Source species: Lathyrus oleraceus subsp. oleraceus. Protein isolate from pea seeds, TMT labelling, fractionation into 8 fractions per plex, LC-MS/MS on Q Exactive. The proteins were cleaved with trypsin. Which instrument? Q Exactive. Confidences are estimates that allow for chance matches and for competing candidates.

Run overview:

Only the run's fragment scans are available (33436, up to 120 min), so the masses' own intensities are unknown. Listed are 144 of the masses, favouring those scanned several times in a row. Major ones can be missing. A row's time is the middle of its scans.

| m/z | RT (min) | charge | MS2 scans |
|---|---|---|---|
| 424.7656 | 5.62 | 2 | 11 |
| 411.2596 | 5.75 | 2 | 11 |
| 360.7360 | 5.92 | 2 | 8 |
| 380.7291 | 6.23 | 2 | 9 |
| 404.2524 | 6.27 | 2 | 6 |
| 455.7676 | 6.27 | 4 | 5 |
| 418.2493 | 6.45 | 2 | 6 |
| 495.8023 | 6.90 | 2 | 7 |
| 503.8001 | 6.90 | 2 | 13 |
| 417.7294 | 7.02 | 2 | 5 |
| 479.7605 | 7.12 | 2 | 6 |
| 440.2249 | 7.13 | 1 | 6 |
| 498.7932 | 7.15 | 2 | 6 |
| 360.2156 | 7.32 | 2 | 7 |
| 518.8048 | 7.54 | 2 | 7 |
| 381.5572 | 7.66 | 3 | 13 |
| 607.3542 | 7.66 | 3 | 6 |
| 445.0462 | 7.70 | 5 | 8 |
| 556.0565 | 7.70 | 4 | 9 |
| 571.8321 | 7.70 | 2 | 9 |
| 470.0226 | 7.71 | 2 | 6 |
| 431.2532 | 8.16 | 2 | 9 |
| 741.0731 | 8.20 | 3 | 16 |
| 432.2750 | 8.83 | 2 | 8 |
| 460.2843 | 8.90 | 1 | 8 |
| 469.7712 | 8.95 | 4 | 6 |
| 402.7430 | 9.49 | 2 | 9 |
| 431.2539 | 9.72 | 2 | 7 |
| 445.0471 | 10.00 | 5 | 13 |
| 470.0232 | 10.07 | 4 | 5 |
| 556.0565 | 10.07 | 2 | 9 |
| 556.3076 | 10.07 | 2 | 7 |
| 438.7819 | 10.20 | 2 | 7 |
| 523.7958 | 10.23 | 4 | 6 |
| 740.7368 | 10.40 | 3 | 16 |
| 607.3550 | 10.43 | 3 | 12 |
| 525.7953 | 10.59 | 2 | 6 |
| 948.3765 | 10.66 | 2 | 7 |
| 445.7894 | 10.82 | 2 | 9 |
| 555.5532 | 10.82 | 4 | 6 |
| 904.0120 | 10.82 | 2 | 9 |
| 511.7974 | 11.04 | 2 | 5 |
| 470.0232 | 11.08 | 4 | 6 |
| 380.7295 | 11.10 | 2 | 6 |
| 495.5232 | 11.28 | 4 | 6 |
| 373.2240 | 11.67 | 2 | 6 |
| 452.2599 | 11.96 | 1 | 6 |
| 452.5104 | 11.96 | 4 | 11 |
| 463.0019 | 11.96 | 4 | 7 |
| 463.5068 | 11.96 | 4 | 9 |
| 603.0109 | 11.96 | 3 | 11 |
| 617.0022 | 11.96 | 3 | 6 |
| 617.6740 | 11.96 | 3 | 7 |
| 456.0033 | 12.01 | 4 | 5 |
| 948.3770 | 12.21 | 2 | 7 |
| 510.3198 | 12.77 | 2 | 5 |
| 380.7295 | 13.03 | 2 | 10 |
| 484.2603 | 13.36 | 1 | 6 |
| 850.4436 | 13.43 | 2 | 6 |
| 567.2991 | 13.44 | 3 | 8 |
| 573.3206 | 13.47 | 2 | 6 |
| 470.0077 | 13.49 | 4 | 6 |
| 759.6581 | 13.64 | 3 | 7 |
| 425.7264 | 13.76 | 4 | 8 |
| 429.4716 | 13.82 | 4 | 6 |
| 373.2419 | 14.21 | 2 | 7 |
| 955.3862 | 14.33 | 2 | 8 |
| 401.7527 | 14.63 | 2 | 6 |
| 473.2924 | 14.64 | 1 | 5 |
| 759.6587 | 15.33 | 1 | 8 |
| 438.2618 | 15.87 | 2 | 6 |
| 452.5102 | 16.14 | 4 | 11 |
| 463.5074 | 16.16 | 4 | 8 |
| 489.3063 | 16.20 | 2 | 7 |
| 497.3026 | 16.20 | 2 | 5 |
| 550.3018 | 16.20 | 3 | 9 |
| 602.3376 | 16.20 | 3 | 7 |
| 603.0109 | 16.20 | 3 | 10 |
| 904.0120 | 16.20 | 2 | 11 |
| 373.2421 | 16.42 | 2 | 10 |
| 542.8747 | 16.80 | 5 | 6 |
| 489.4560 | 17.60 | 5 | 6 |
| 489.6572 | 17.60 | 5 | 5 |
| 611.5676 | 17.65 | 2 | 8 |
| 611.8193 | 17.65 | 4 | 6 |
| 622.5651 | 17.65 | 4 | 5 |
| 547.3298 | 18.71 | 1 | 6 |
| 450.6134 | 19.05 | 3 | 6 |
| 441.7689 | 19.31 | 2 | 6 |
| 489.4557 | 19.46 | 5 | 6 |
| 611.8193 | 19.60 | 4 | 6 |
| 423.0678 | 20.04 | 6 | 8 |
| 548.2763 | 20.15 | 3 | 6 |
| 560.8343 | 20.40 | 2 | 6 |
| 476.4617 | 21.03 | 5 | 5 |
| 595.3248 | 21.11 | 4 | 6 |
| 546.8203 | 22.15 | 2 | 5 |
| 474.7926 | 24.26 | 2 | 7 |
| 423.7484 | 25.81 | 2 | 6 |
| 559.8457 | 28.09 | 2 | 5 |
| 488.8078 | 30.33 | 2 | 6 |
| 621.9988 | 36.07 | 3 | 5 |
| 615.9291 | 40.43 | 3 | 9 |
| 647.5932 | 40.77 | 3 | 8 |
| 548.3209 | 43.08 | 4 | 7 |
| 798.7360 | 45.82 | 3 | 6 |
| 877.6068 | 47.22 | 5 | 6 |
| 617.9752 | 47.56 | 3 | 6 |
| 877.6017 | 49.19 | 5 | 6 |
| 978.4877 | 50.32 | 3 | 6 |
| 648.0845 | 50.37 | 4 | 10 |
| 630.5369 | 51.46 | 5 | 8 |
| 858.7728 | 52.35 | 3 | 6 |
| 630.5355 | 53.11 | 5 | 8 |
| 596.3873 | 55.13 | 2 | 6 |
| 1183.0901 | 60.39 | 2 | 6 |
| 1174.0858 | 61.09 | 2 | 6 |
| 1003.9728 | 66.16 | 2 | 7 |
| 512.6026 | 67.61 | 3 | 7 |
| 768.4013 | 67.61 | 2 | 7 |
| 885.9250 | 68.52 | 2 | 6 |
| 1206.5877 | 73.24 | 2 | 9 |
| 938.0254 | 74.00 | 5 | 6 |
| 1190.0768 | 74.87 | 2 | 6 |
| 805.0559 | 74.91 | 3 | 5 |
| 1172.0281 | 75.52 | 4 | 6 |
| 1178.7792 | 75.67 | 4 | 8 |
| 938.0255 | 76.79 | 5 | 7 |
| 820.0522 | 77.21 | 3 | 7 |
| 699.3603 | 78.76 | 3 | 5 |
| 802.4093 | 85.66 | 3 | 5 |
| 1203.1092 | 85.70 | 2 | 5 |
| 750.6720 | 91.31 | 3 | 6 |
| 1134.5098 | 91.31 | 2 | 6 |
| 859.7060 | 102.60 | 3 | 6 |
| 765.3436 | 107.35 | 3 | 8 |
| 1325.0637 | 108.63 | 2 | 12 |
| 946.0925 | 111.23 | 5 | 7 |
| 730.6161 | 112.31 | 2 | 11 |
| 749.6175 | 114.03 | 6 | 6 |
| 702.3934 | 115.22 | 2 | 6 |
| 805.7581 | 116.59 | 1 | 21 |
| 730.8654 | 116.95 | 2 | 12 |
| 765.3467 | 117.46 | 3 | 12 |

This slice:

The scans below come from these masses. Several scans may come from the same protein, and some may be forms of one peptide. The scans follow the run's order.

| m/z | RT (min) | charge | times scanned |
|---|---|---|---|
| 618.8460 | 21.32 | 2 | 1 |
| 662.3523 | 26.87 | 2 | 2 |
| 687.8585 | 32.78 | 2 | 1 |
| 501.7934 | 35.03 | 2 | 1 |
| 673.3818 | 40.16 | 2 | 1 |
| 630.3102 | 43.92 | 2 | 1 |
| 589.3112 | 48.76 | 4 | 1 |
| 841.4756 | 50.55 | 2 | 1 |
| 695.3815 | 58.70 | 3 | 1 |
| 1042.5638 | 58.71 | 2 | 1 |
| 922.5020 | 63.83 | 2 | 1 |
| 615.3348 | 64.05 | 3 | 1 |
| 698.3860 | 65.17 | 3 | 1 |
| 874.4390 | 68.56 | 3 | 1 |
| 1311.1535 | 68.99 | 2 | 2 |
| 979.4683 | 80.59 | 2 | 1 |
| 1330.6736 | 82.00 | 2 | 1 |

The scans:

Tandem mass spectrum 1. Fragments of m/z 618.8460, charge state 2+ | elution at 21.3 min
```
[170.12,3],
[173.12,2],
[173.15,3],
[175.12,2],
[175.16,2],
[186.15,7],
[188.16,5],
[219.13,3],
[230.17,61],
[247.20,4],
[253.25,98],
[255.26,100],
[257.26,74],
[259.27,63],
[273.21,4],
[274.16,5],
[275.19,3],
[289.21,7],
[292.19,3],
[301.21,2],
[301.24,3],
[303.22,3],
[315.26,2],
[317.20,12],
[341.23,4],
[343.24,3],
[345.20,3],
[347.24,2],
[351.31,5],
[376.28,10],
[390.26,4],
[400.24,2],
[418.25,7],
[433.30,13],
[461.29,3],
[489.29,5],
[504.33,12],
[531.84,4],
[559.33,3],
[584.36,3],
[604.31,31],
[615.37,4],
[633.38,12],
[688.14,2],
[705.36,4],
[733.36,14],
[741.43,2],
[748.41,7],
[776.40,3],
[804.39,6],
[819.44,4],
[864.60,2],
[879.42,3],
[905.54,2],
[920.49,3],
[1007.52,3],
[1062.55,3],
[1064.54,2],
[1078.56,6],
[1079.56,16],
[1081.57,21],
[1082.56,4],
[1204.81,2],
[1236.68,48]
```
Matched peaks: 230.17 -> tag ion | 289.21 -> a(1) | 317.20 -> b(1) | 376.28 -> y(1) | 390.26 -> a(2) | 400.24 -> b(2)-H2O | 418.25 -> b(2) | 433.30 -> y(2) | 461.29 -> a(3) | 489.29 -> b(3) | 504.33 -> y(3) | 604.31 -> b(4) | 615.37 -> y(4)-H2O | 633.38 -> y(4) | 705.36 -> a(5) | 733.36 -> b(5) | 748.41 -> y(5) | 776.40 -> a(6) | 804.39 -> b(6) | 819.44 -> y(6) | 920.49 -> y(7) | 1236.68 -> prec
Peptide matches:
1) (tmt)-STADEAGK(tmt) (almost certain)
Protein: Succinate dehydrogenase subunit 5, mitochondrial (KIW84_060315, A0A9D5A0T2)

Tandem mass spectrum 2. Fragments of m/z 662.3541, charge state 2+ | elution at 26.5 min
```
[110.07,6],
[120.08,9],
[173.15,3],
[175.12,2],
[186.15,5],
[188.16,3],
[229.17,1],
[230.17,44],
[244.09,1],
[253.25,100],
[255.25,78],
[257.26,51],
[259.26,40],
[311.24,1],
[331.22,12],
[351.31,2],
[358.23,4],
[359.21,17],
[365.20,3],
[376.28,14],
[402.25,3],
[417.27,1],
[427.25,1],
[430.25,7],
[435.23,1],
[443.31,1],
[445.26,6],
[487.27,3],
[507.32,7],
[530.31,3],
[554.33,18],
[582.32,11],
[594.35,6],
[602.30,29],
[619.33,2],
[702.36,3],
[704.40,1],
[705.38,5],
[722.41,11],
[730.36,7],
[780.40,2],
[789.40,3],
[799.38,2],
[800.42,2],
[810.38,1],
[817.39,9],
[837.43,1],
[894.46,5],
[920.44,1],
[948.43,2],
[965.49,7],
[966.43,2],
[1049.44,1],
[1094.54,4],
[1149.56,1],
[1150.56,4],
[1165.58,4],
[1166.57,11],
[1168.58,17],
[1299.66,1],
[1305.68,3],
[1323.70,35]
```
Matched peaks: 230.17 -> tag ion | 244.09 -> internal-AGD | 331.22 -> a(1) | 359.21 -> b(1) | 376.28 -> y(1) | 402.25 -> a(2) | 430.25 -> b(2) | 487.27 -> b(3) | 507.32 -> y(2) | 594.35 -> y(3) | 602.30 -> b(4) | 702.36 -> a(5) | 704.40 -> y(4)-H2O | 705.38 -> y(4)-NH3 | 722.41 -> y(4) | 730.36 -> b(5) | 789.40 -> a(6) | 799.38 -> b(6)-H2O | 817.39 -> b(6) | 837.43 -> y(5) | 894.46 -> y(6) | 920.44 -> a(7) | 948.43 -> b(7) | 965.49 -> y(7) | 1323.70 -> prec
Peptide matches:
1) (tmt)-EAGDQSMK(tmt) (almost certain)
Protein: 14-3-3 domain-containing protein (KIW84_057614, A0A9D4X6D3)

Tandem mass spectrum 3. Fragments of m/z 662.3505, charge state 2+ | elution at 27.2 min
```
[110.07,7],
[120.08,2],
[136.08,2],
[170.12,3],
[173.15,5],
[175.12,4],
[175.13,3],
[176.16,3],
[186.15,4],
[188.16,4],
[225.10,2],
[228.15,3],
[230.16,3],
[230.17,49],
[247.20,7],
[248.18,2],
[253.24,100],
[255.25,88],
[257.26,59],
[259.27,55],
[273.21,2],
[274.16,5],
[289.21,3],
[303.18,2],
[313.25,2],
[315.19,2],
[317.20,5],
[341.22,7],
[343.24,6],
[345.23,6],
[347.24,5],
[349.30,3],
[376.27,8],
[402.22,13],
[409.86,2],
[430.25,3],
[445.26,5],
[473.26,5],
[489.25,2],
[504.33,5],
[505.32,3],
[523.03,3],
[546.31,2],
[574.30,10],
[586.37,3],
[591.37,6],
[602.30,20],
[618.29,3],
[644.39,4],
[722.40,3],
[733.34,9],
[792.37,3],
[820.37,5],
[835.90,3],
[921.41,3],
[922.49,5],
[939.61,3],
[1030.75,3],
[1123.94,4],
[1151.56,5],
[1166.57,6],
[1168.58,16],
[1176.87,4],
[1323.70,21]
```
Matched peaks: 230.17 -> tag ion | 376.27 -> y(1) | 402.22 -> b(2) | 445.26 -> a(3) | 473.26 -> b(3) | 504.33 -> y(2) | 574.30 -> a(4) | 591.37 -> y(3) | 602.30 -> b(4) | 722.40 -> y(4) | 733.34 -> b(5) | 792.37 -> a(6) | 820.37 -> b(6) | 922.49 -> y(6) | 1323.70 -> prec
Peptide matches:
1) (tmt)-GDAEMSQK(tmt) (highly likely)
Protein: phosphoribosylformylglycinamidine synthase (KIW84_070666, A0A9D4VG90)

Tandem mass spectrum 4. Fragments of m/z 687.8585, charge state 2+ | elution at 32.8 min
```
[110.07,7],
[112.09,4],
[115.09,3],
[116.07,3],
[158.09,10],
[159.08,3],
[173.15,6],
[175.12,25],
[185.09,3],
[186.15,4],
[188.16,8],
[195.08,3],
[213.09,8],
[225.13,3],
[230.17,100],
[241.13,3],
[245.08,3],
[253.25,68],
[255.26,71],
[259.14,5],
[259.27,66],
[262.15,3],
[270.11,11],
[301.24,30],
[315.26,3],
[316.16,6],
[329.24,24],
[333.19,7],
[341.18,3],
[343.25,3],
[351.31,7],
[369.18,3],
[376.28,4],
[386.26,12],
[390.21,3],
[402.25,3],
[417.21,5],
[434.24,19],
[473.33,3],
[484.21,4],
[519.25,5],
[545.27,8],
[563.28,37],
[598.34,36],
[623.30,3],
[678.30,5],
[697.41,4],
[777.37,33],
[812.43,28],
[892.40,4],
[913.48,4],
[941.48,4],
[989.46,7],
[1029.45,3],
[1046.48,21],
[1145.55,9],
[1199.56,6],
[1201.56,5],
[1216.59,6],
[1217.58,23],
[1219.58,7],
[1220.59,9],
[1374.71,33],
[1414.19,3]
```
Matched peaks: 112.09 -> R-NH3 immonium | 158.09 -> y(1)-NH3 | 175.12 -> y(1) | 230.17 -> tag ion | 259.14 -> y(2)-NH3 | 270.11 -> internal-GPD | 301.24 -> a(1) | 316.16 -> y(3)-NH3 | 329.24 -> b(1) | 333.19 -> y(3) | 369.18 -> internal-GPDV | 386.26 -> b(2) | 417.21 -> y(4)-NH3 | 434.24 -> y(4) | 545.27 -> y(5)-H2O | 563.28 -> y(5) | 598.34 -> b(4) | 678.30 -> y(6) | 697.41 -> b(5) | 777.37 -> y(7) | 812.43 -> b(6) | 892.40 -> y(8) | 913.48 -> a(7) | 941.48 -> b(7) | 989.46 -> y(9) | 1029.45 -> y(10)-NH3 | 1046.48 -> y(10) | 1374.71 -> prec
Peptide matches:
1) (tmt)-VGPDVDETGTR (almost certain)
Protein: Legumain prodomain domain-containing protein (KIW84_042150, A0A9D4XBT9)

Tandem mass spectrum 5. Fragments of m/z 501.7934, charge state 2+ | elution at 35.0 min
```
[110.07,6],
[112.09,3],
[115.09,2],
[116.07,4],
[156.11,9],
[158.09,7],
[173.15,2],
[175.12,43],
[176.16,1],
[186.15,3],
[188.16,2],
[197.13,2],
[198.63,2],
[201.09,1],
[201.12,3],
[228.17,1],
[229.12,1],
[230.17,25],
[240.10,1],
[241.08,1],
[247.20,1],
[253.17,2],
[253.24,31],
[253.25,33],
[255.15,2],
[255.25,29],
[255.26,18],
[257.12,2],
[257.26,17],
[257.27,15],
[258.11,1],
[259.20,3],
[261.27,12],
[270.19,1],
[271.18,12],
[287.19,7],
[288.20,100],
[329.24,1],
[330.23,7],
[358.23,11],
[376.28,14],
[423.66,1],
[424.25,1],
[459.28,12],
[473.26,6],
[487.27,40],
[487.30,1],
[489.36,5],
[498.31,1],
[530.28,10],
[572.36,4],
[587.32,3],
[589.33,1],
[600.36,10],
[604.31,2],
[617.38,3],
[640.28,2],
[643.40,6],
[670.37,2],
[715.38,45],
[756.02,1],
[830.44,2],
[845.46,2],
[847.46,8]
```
Matched peaks: 112.09 -> R-NH3 immonium | 158.09 -> y(1)-NH3 | 175.12 -> y(1) | 201.09 -> internal-AE | 201.12 -> internal-ID-CO | 229.12 -> internal-ID | 230.17 -> tag ion | 259.20 -> a(1) | 270.19 -> y(2)-H2O | 271.18 -> y(2)-NH3 | 287.19 -> b(1) | 288.20 -> y(2) | 330.23 -> a(2) | 358.23 -> b(2) | 459.28 -> a(3) | 487.27 -> b(3) | 498.31 -> y(4)-H2O | 572.36 -> a(4) | 600.36 -> b(4) | 715.38 -> b(5)
Peptide matches:
1) (tmt)-GAEIDIR (highly likely)
Protein: phosphoribosylformylglycinamidine synthase (KIW84_070666, A0A9D4VG90)

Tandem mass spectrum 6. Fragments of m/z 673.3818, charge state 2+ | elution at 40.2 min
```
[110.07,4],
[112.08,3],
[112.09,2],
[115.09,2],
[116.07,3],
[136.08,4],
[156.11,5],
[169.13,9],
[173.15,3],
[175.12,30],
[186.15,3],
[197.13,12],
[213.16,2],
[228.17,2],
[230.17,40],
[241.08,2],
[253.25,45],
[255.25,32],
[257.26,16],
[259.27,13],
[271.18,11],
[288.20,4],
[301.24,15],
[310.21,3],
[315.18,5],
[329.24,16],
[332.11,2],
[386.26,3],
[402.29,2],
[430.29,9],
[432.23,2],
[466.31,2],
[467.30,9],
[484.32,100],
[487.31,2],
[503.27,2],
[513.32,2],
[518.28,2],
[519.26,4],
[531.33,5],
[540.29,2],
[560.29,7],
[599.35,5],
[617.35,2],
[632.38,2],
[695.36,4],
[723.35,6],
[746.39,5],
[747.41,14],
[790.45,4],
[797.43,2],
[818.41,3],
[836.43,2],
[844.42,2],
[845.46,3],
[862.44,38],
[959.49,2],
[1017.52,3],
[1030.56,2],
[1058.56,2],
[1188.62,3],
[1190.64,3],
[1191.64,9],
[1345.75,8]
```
Matched peaks: 112.09 -> R-NH3 immonium | 169.13 -> internal-PV-CO | 175.12 -> y(1) | 197.13 -> internal-PV | 213.16 -> internal-VI | 230.17 -> tag ion | 271.18 -> y(2)-NH3 | 288.20 -> y(2) | 301.24 -> a(1) | 310.21 -> internal-PVI | 329.24 -> b(1) | 332.11 -> internal-TDD | 402.29 -> a(2) | 430.29 -> b(2) | 466.31 -> y(4)-H2O | 467.30 -> y(4)-NH3 | 484.32 -> y(4) | 513.32 -> b(3)-H2O | 531.33 -> b(3) | 599.35 -> y(5) | 632.38 -> b(4) | 747.41 -> b(5) | 844.42 -> b(6)-H2O | 862.44 -> b(6) | 959.49 -> b(7) | 1017.52 -> y(9) | 1030.56 -> a(8) | 1058.56 -> b(8) | 1345.75 -> prec
Peptide matches:
1) (tmt)-VTTTDDPVIR (almost certain)
Protein: Eukaryotic translation initiation factor 3 subunit D (KIW84_030647, A0A9D4XPX7)

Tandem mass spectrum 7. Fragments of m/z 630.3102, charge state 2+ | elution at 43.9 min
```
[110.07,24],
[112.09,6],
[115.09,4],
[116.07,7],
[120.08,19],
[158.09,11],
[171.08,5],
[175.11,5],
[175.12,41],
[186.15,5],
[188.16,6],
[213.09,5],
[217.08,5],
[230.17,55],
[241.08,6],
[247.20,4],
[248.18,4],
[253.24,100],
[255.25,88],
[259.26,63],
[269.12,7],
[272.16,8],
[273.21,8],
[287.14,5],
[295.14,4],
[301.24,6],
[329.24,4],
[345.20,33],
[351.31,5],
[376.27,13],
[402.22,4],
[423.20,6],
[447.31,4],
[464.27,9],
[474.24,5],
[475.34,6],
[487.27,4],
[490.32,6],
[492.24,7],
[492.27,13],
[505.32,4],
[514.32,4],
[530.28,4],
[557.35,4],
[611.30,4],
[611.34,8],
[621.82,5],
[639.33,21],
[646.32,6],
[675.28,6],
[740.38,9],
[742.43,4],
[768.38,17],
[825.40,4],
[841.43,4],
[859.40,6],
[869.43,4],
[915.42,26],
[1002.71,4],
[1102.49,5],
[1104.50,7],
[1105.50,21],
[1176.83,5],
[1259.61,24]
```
Matched peaks: 112.09 -> R-NH3 immonium | 120.08 -> F immonium | 158.09 -> y(1)-NH3 | 175.12 -> y(1) | 230.17 -> tag ion | 287.14 -> y(2)-NH3 | 345.20 -> b(1) | 464.27 -> a(2) | 492.24 -> y(4) | 492.27 -> b(2) | 611.34 -> a(3) | 639.33 -> b(3) | 740.38 -> a(4) | 768.38 -> b(4) | 841.43 -> a(5) | 869.43 -> b(5) | 915.42 -> y(7) | 1259.61 -> prec
Peptide matches:
1) (tmt)-DFFETSER (almost certain)
Protein: 4-alpha-glucanotransferase (KIW84_032761, A0A9D4XZG1)

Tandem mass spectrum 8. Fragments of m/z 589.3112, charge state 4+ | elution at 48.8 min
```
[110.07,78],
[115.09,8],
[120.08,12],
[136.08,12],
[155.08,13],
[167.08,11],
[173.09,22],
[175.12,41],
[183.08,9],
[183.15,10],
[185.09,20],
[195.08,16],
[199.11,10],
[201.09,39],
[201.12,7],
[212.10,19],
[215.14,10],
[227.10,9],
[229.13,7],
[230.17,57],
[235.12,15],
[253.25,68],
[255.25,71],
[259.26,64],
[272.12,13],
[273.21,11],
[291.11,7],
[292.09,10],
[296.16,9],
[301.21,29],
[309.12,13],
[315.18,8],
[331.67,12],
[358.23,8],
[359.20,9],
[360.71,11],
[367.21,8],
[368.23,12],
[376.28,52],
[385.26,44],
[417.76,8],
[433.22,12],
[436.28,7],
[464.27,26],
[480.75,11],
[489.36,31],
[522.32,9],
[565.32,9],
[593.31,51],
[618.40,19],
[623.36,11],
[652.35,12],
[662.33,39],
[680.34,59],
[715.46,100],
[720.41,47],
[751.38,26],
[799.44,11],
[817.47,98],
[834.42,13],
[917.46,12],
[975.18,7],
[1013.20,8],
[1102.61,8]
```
Matched peaks: 110.07 -> H immonium | 136.08 -> Y immonium | 155.08 -> internal-AT-H2O | 173.09 -> internal-AT | 175.12 -> y(1) | 183.08 -> internal-AE-H2O | 199.11 -> internal-PT | 201.09 -> internal-AE | 230.17 -> tag ion | 235.12 -> internal-HP | 272.12 -> internal-AAE | 273.21 -> a(1) | 296.16 -> internal-PPT | 301.21 -> b(1) | 360.71 -> y(6)++ | 368.23 -> y(3)-NH3 | 385.26 -> y(3) | 433.22 -> internal-PPTH | 436.28 -> a(2) | 464.27 -> b(2) | 522.32 -> y(4) | 565.32 -> a(3) | 593.31 -> b(3) | 623.36 -> y(5) | 652.35 -> a(4) | 662.33 -> b(4)-H2O | 680.34 -> b(4) | 720.41 -> y(6) | 751.38 -> b(5) | 817.47 -> y(7) | 834.42 -> b(6)-H2O
Peptide matches:
1) (tmt)-AYESATTAAEAELPPTHPIR (almost certain)
Protein: 14-3-3 domain-containing protein (KIW84_057614, A0A9D4X6D3)

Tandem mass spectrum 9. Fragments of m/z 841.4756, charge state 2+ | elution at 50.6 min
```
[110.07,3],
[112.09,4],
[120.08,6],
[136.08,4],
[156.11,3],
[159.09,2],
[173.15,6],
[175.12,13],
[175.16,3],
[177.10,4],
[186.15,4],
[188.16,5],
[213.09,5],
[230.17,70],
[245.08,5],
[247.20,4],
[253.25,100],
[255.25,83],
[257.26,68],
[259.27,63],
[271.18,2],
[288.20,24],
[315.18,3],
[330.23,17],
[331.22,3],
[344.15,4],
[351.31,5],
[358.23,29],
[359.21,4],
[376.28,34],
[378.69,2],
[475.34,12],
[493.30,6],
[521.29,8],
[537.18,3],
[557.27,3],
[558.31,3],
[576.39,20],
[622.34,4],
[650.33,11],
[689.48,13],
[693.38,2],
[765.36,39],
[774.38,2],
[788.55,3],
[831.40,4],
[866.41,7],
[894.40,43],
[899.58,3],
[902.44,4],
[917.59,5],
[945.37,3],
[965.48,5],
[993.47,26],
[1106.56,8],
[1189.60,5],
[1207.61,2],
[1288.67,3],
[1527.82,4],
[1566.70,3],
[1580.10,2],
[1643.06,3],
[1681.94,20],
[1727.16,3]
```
Matched peaks: 136.08 -> Y immonium | 230.17 -> tag ion | 330.23 -> a(1) | 344.15 -> internal-DEV | 358.23 -> b(1) | 376.28 -> y(1) | 475.34 -> y(2) | 493.30 -> a(2) | 521.29 -> b(2) | 537.18 -> internal-YEDE | 576.39 -> y(3) | 622.34 -> a(3) | 650.33 -> b(3) | 689.48 -> y(4) | 765.36 -> b(4) | 788.55 -> y(5) | 866.41 -> a(5) | 894.40 -> b(5) | 899.58 -> y(6)-H2O | 917.59 -> y(6) | 965.48 -> a(6) | 993.47 -> b(6) | 1106.56 -> b(7) | 1189.60 -> b(8)-H2O | 1207.61 -> b(8) | 1288.67 -> b(9)-H2O | 1681.94 -> prec
Peptide matches:
1) (tmt)-QYEDEVITVK(tmt) (almost certain)
Protein: Mitochondrial glycoprotein (KIW84_034391, A0A9D4XZC5)

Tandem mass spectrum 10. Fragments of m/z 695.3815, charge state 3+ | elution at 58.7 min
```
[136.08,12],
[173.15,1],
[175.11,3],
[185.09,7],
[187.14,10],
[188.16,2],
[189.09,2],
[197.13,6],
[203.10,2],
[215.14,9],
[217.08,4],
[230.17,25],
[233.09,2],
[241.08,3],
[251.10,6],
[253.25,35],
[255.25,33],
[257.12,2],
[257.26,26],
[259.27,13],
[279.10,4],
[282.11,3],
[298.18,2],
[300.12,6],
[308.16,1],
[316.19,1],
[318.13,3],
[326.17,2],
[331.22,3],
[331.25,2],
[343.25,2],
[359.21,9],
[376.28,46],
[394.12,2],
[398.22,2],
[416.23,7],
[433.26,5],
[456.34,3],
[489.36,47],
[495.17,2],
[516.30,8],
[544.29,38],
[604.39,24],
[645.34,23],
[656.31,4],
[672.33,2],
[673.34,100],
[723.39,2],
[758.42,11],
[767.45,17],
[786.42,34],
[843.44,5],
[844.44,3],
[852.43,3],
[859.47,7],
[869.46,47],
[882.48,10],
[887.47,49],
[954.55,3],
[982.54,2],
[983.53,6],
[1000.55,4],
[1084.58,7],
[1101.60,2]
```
Matched peaks: 136.08 -> Y immonium | 175.11 -> internal-TT-CO | 185.09 -> internal-TT-H2O | 187.14 -> internal-IT-CO | 189.09 -> internal-TD-CO | 197.13 -> internal-IT-H2O | 203.10 -> internal-TT | 215.14 -> internal-IT | 217.08 -> internal-TD | 230.17 -> tag ion | 251.10 -> internal-DY-CO | 279.10 -> internal-DY | 298.18 -> internal-TIT-H2O | 300.12 -> internal-TTD-H2O | 316.19 -> internal-TIT | 318.13 -> internal-TTD | 331.22 -> a(1) | 359.21 -> b(1) | 376.28 -> y(1) | 394.12 -> internal-DYD | 398.22 -> b(2)-H2O | 416.23 -> b(2) | 489.36 -> y(2) | 495.17 -> internal-TDYD | 516.30 -> a(3) | 544.29 -> b(3) | 604.39 -> y(3) | 645.34 -> a(4) | 656.31 -> b(4)-NH3 | 673.34 -> b(4) | 758.42 -> a(5) | 767.45 -> y(4) | 786.42 -> b(5) | 859.47 -> a(6) | 869.46 -> b(6)-H2O | 882.48 -> y(5) | 887.47 -> b(6) | 982.54 -> b(7)-H2O | 983.53 -> y(6) | 1000.55 -> b(7) | 1084.58 -> y(7) | 1101.60 -> b(8)
Peptide matches:
1) (tmt)-EGQEITITTDYDIK(tmt) (almost certain)
Protein: Pyruvate kinase (KIW84_011328, A0A9D4YNY4)

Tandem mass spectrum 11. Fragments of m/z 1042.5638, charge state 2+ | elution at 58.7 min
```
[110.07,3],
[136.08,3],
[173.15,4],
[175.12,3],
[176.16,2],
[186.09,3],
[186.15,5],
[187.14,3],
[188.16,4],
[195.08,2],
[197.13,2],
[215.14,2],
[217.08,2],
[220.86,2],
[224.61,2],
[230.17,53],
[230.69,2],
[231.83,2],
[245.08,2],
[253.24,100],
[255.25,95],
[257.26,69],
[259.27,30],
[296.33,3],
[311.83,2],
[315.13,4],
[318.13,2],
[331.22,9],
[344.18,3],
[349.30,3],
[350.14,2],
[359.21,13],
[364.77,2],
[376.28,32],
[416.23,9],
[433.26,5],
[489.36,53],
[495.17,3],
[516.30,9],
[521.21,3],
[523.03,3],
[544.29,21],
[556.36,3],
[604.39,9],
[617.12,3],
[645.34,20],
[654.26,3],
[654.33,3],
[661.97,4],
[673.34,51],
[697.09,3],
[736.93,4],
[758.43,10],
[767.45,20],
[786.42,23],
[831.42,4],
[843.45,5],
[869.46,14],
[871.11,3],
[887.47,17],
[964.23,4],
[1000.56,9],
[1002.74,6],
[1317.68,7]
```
Same neutral mass as scan 10, at another charge and at about the same time. The peaks in common include scan 10's b(4), b(5), b(6), b(7), y(1), y(2), y(3) and y(4).
Matched peaks: 136.08 -> Y immonium | 230.17 -> tag ion | 315.13 -> internal-GQE | 318.13 -> internal-TTD | 331.22 -> a(1) | 344.18 -> internal-EIT | 359.21 -> b(1) | 376.28 -> y(1) | 416.23 -> b(2) | 489.36 -> y(2) | 495.17 -> internal-TDYD | 516.30 -> a(3) | 544.29 -> b(3) | 604.39 -> y(3) | 645.34 -> a(4) | 673.34 -> b(4) | 758.43 -> a(5) | 767.45 -> y(4) | 786.42 -> b(5) | 869.46 -> b(6)-H2O | 887.47 -> b(6) | 1000.56 -> b(7) | 1317.68 -> b(10)
Peptide matches:
1) (tmt)-EGQEITITTDYDIK(tmt) (almost certain)
Protein: Pyruvate kinase (KIW84_011328, A0A9D4YNY4)

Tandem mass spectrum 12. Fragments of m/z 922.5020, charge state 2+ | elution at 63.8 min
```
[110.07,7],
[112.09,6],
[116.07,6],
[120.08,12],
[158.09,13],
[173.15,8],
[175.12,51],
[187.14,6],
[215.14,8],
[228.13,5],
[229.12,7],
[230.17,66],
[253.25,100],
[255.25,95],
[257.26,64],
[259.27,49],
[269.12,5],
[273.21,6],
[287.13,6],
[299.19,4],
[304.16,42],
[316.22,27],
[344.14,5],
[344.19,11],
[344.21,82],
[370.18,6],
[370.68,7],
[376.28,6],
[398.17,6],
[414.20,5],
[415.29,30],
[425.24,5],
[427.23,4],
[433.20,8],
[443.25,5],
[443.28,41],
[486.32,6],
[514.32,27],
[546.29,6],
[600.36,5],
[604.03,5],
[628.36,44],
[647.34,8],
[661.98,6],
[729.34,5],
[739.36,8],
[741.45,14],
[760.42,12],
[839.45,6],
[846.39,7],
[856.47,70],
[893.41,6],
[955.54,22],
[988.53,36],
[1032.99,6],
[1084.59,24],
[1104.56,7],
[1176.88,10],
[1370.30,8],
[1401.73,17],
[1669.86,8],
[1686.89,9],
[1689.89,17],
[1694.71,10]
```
Matched peaks: 112.09 -> R-NH3 immonium | 158.09 -> y(1)-NH3 | 175.12 -> y(1) | 187.14 -> internal-LT-CO | 215.14 -> internal-LT | 228.13 -> internal-NL | 229.12 -> internal-LD | 230.17 -> tag ion | 287.13 -> y(2)-NH3 | 304.16 -> y(2) | 316.22 -> a(1) | 344.14 -> internal-DVE | 344.21 -> b(1) | 414.20 -> internal-ANLD | 415.29 -> a(2) | 433.20 -> y(3) | 443.25 -> internal-VELT | 443.28 -> b(2) | 486.32 -> a(3) | 514.32 -> b(3) | 546.29 -> y(4) | 600.36 -> a(4) | 628.36 -> b(4) | 647.34 -> y(5) | 741.45 -> b(5) | 760.42 -> y(6) | 839.45 -> b(6)-NH3 | 856.47 -> b(6) | 955.54 -> b(7) | 988.53 -> y(8) | 1084.59 -> b(8) | 1401.73 -> y(12)
Peptide matches:
1) (tmt)-NVANLDVELTIEER (almost certain)
Protein: 14-3-3 domain-containing protein (KIW84_057614, A0A9D4X6D3)

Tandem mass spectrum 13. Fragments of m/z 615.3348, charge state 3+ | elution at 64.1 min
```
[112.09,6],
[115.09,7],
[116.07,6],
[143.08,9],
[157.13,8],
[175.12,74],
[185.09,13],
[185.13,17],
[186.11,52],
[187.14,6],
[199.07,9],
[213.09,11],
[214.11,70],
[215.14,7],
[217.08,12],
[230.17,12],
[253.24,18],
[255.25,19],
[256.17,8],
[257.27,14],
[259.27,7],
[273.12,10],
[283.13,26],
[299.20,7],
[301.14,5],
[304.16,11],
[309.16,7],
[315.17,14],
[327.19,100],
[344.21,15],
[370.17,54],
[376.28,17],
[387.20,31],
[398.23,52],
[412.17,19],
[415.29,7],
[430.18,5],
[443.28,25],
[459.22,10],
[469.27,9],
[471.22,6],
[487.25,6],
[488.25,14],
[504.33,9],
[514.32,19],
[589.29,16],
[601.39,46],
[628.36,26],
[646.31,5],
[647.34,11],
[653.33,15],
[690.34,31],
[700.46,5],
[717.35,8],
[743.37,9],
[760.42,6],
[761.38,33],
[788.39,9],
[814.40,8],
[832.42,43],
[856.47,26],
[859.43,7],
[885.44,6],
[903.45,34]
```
The same neutral mass as scan 12, at another charge and at about the same time. Shared peaks include scan 12's b(2), b(3), b(4), b(6), y(1), y(2), y(5) and y(6).
Matched peaks: 112.09 -> R-NH3 immonium | 175.12 -> y(1) | 230.17 -> tag ion | 304.16 -> y(2) | 315.17 -> y(5)-H2O++ | 344.21 -> b(1) | 415.29 -> a(2) | 443.28 -> b(2) | 514.32 -> b(3) | 628.36 -> b(4) | 647.34 -> y(5) | 760.42 -> y(6) | 856.47 -> b(6)
Peptide matches:
1) (tmt)-NVANLDVELTIEER (almost certain)
Protein: 14-3-3 domain-containing protein (KIW84_057614, A0A9D4X6D3)

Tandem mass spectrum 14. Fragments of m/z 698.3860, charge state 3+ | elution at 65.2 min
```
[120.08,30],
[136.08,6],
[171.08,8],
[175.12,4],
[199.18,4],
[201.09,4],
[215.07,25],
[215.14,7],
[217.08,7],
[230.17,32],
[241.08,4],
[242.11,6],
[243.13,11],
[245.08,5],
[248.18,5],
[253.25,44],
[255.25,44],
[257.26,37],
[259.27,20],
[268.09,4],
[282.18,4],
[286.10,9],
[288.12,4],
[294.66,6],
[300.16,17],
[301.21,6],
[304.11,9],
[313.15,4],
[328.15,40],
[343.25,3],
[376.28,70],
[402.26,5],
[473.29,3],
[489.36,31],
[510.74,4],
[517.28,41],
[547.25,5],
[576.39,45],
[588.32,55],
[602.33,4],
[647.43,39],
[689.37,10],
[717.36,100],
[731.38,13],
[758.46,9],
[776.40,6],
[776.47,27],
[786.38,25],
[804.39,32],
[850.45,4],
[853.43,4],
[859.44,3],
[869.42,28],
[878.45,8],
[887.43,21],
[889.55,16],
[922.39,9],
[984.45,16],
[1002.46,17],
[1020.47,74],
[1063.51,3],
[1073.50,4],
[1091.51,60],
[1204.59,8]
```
Matched peaks: 201.09 -> internal-AE | 215.14 -> internal-LE-CO | 217.08 -> internal-TD | 230.17 -> tag ion | 243.13 -> internal-LE | 286.10 -> internal-STD-H2O | 288.12 -> internal-TDA | 300.16 -> internal-DAI | 301.21 -> b(1) | 304.11 -> internal-STD | 376.28 -> y(1) | 402.26 -> b(2) | 489.36 -> y(2) | 517.28 -> b(3) | 576.39 -> y(3) | 588.32 -> b(4) | 647.43 -> y(4) | 689.37 -> a(5) | 717.36 -> b(5) | 758.46 -> y(5)-H2O | 776.40 -> a(6) | 776.47 -> y(5) | 786.38 -> b(6)-H2O | 804.39 -> b(6) | 887.43 -> b(7)-H2O | 889.55 -> y(6) | 1002.46 -> b(8)-H2O | 1020.47 -> b(8) | 1063.51 -> a(9) | 1073.50 -> b(9)-H2O | 1091.51 -> b(9) | 1204.59 -> b(10)
Peptide matches:
1) (tmt)-ATDAESTDAILEASLK(tmt) (almost certain)
Protein: Pyruvate kinase (KIW84_011328, A0A9D4YNY4)

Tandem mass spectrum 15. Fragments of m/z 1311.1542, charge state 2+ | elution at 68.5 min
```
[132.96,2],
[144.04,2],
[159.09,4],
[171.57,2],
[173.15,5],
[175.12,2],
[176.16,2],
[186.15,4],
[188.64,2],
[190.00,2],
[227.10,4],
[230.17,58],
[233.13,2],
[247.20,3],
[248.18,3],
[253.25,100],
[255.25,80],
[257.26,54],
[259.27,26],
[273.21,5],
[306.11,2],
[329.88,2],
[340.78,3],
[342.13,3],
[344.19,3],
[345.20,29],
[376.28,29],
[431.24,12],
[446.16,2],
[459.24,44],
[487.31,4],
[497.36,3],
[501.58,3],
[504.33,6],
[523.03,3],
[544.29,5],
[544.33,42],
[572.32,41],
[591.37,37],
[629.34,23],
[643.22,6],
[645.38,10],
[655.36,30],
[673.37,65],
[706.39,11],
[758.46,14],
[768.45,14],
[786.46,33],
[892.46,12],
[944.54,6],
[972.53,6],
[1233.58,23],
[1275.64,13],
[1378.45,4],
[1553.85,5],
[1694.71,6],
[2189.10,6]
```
Matched peaks: 159.09 -> W immonium | 227.10 -> internal-PE | 230.17 -> tag ion | 342.13 -> internal-PED | 345.20 -> b(1) | 376.28 -> y(1) | 431.24 -> a(2) | 459.24 -> b(2) | 487.31 -> y(2)-NH3 | 504.33 -> y(2) | 544.33 -> a(3) | 572.32 -> b(3) | 591.37 -> y(3) | 643.22 -> internal-PEDGED | 645.38 -> a(4) | 655.36 -> b(4)-H2O | 673.37 -> b(4) | 706.39 -> y(4) | 758.46 -> a(5) | 768.45 -> b(5)-H2O | 786.46 -> b(5) | 892.46 -> y(6) | 944.54 -> a(6) | 972.53 -> b(6) | 1233.58 -> y(9) | 1275.64 -> b(9)
Peptide matches:
1) (tmt)-DNLTLWTSDIPEDGEDSQK(tmt) (almost certain)
Protein: 14-3-3 domain-containing protein (KIW84_057614, A0A9D4X6D3)

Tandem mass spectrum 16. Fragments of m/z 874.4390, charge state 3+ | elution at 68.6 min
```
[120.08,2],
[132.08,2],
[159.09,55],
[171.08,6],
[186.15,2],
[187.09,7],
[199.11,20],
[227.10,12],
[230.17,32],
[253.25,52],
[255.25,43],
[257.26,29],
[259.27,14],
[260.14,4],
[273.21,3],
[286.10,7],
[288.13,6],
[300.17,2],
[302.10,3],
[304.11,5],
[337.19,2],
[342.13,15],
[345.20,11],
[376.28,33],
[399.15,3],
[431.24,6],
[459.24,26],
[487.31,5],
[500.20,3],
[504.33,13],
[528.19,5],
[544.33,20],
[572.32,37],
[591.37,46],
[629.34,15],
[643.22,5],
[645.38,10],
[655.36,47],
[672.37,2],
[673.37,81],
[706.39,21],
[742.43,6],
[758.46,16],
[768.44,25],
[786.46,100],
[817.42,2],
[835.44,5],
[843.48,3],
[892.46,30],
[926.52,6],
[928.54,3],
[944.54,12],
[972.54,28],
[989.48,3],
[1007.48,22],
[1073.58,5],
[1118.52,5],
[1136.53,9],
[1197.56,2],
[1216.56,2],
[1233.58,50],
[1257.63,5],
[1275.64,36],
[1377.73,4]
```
The same neutral mass as scan 15, in a different charge state and at about the same time. Recurring here: that scan's b(6), b(9), y(1), y(2), y(3), y(4), y(6) and y(9).
Matched peaks: 159.09 -> W immonium | 199.11 -> internal-PE-CO | 227.10 -> internal-PE | 230.17 -> tag ion | 260.14 -> internal-WT-CO | 286.10 -> internal-TSD-H2O | 288.13 -> internal-WT | 300.17 -> internal-LW | 302.10 -> internal-EDG | 304.11 -> internal-TSD | 342.13 -> internal-PED | 345.20 -> b(1) | 376.28 -> y(1) | 399.15 -> internal-PEDG | 431.24 -> a(2) | 459.24 -> b(2) | 487.31 -> y(2)-NH3 | 504.33 -> y(2) | 528.19 -> internal-PEDGE | 544.33 -> a(3) | 572.32 -> b(3) | 591.37 -> y(3) | 643.22 -> internal-PEDGED | 645.38 -> a(4) | 655.36 -> b(4)-H2O | 673.37 -> b(4) | 706.39 -> y(4) | 758.46 -> a(5) | 768.44 -> b(5)-H2O | 786.46 -> b(5) | 817.42 -> y(5)-H2O | 835.44 -> y(5) | 892.46 -> y(6) | 944.54 -> a(6) | 972.54 -> b(6) | 989.48 -> y(7)-H2O | 1007.48 -> y(7) | 1073.58 -> b(7) | 1118.52 -> y(8)-H2O | 1136.53 -> y(8) | 1216.56 -> y(9)-NH3 | 1233.58 -> y(9) | 1257.63 -> b(9)-H2O | 1275.64 -> b(9)
Peptide matches:
1) (tmt)-DNLTLWTSDIPEDGEDSQK(tmt) (almost certain)
Protein: 14-3-3 domain-containing protein (KIW84_057614, A0A9D4X6D3)

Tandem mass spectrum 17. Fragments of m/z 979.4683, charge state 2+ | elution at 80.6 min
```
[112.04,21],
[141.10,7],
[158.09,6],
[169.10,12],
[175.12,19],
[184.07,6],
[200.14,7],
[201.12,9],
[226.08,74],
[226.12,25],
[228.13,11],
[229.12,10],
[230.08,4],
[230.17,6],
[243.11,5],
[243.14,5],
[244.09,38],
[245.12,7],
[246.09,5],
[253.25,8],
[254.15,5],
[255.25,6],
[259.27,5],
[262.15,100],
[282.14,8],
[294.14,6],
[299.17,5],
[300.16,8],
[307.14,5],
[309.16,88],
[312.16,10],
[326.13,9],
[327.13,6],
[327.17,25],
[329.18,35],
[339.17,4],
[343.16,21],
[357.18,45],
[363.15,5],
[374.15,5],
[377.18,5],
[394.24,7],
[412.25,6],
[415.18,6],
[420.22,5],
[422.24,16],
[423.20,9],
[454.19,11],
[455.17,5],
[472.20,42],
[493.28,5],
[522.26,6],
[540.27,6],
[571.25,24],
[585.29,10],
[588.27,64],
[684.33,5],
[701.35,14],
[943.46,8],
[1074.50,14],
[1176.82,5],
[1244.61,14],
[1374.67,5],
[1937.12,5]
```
Matched peaks: 158.09 -> y(1)-NH3 | 175.12 -> y(1) | 200.14 -> internal-NI-CO | 201.12 -> internal-ID-CO | 226.08 -> b(2)-H2O | 228.13 -> internal-NI | 229.12 -> internal-ID | 230.08 -> internal-ND | 243.11 -> internal-NQ | 243.14 -> internal-IE | 244.09 -> b(2) | 245.12 -> y(2)-NH3 | 246.09 -> internal-MN | 262.15 -> y(2) | 282.14 -> internal-IEG-H2O | 300.16 -> internal-IEG | 327.13 -> internal-PND | 329.18 -> a(3) | 339.17 -> b(3)-H2O | 343.16 -> internal-NID | 357.18 -> b(3) | 374.15 -> internal-MNQ | 377.18 -> y(3) | 415.18 -> internal-DIEG | 454.19 -> b(4)-H2O | 455.17 -> b(4)-NH3 | 472.20 -> b(4) | 571.25 -> y(5)-NH3 | 585.29 -> b(5) | 588.27 -> y(5) | 684.33 -> y(6)-NH3 | 701.35 -> y(6) | 943.46 -> y(8) | 1074.50 -> y(9) | 1244.61 -> y(11)
Peptide matches:
1) (ac)-SNIDIEGIMNQLPNDSR (almost certain)
Protein: Pyruvate kinase (KIW84_011328, A0A9D4YNY4)

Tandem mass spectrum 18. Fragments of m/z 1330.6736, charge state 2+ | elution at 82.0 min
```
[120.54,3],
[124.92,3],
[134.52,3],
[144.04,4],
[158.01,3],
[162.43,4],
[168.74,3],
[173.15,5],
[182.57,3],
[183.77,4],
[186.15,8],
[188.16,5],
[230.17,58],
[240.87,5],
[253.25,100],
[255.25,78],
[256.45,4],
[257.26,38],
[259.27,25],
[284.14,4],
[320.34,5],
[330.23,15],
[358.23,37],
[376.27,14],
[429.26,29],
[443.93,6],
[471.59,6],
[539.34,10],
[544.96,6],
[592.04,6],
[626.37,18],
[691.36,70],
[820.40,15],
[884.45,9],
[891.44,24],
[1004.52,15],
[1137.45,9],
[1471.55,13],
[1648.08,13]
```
Matched peaks: 230.17 -> tag ion | 330.23 -> a(1) | 358.23 -> b(1) | 376.27 -> y(1) | 429.26 -> b(2) | 539.34 -> y(2) | 626.37 -> y(3) | 691.36 -> b(4) | 820.40 -> b(5) | 884.45 -> y(5) | 891.44 -> b(6) | 1004.52 -> b(7)
Peptide matches:
1) (tmt)-QAFDEAISELDTLNEESYK(tmt) (almost certain)
Protein: 14-3-3 domain-containing protein (KIW84_057614, A0A9D4X6D3)

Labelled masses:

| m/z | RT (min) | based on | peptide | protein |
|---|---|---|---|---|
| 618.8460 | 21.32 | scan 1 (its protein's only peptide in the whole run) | (tmt)-STADEAGK(tmt) | Succinate dehydrogenase subunit 5, mitochondrial (A0A9D5A0T2) (rests on one peptide) |
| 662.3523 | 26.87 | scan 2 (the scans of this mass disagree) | (tmt)-EAGDQSMK(tmt) | 14-3-3 domain-containing protein (A0A9D4X6D3) |
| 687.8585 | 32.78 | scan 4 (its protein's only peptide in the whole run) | (tmt)-VGPDVDETGTR | Legumain prodomain domain-containing protein (A0A9D4XBT9) (rests on one peptide) |
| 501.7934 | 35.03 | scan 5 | (tmt)-GAEIDIR | phosphoribosylformylglycinamidine synthase (A0A9D4VG90) |
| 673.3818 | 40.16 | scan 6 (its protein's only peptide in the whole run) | (tmt)-VTTTDDPVIR | Eukaryotic translation initiation factor 3 subunit D (A0A9D4XPX7) (rests on one peptide) |
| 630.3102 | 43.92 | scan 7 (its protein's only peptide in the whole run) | (tmt)-DFFETSER | 4-alpha-glucanotransferase (A0A9D4XZG1) (rests on one peptide) |
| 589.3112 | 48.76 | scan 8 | (tmt)-AYESATTAAEAELPPTHPIR | 14-3-3 domain-containing protein (A0A9D4X6D3) |
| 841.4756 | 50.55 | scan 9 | (tmt)-QYEDEVITVK(tmt) | Mitochondrial glycoprotein (A0A9D4XZC5) |
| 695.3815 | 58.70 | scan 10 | (tmt)-EGQEITITTDYDIK(tmt) | Pyruvate kinase (A0A9D4YNY4) |
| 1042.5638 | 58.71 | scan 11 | (tmt)-EGQEITITTDYDIK(tmt) | Pyruvate kinase (A0A9D4YNY4) |
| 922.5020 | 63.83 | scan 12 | (tmt)-NVANLDVELTIEER | 14-3-3 domain-containing protein (A0A9D4X6D3) |
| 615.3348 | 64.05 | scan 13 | (tmt)-NVANLDVELTIEER | 14-3-3 domain-containing protein (A0A9D4X6D3) |
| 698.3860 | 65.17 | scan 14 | (tmt)-ATDAESTDAILEASLK(tmt) | Pyruvate kinase (A0A9D4YNY4) |
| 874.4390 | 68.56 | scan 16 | (tmt)-DNLTLWTSDIPEDGEDSQK(tmt) | 14-3-3 domain-containing protein (A0A9D4X6D3) |
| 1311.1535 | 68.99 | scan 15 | (tmt)-DNLTLWTSDIPEDGEDSQK(tmt) | 14-3-3 domain-containing protein (A0A9D4X6D3) |
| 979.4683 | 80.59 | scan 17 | (ac)-SNIDIEGIMNQLPNDSR | Pyruvate kinase (A0A9D4YNY4) |
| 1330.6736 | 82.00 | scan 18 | (tmt)-QAFDEAISELDTLNEESYK(tmt) | 14-3-3 domain-containing protein (A0A9D4X6D3) |

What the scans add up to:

- Scans 2, 8, 12, 13, 15, 16 and 18: 5 peptides of 14-3-3 domain-containing protein (KIW84_057614, A0A9D4X6D3). These scans cover residues 32-45, 146-173, 200-218 and 229-247 of its 261 residues.
- Scans 3 and 5: 2 peptides of phosphoribosylformylglycinamidine synthase (KIW84_070666, A0A9D4VG90). These scans cover residues 573-580 and 620-626 of its 1410 residues.
- Scans 10, 11, 14 and 17: 3 peptides of Pyruvate kinase (KIW84_011328, A0A9D4YNY4). These scans cover residues 2-18, 105-118 and 463-478 of its 510 residues.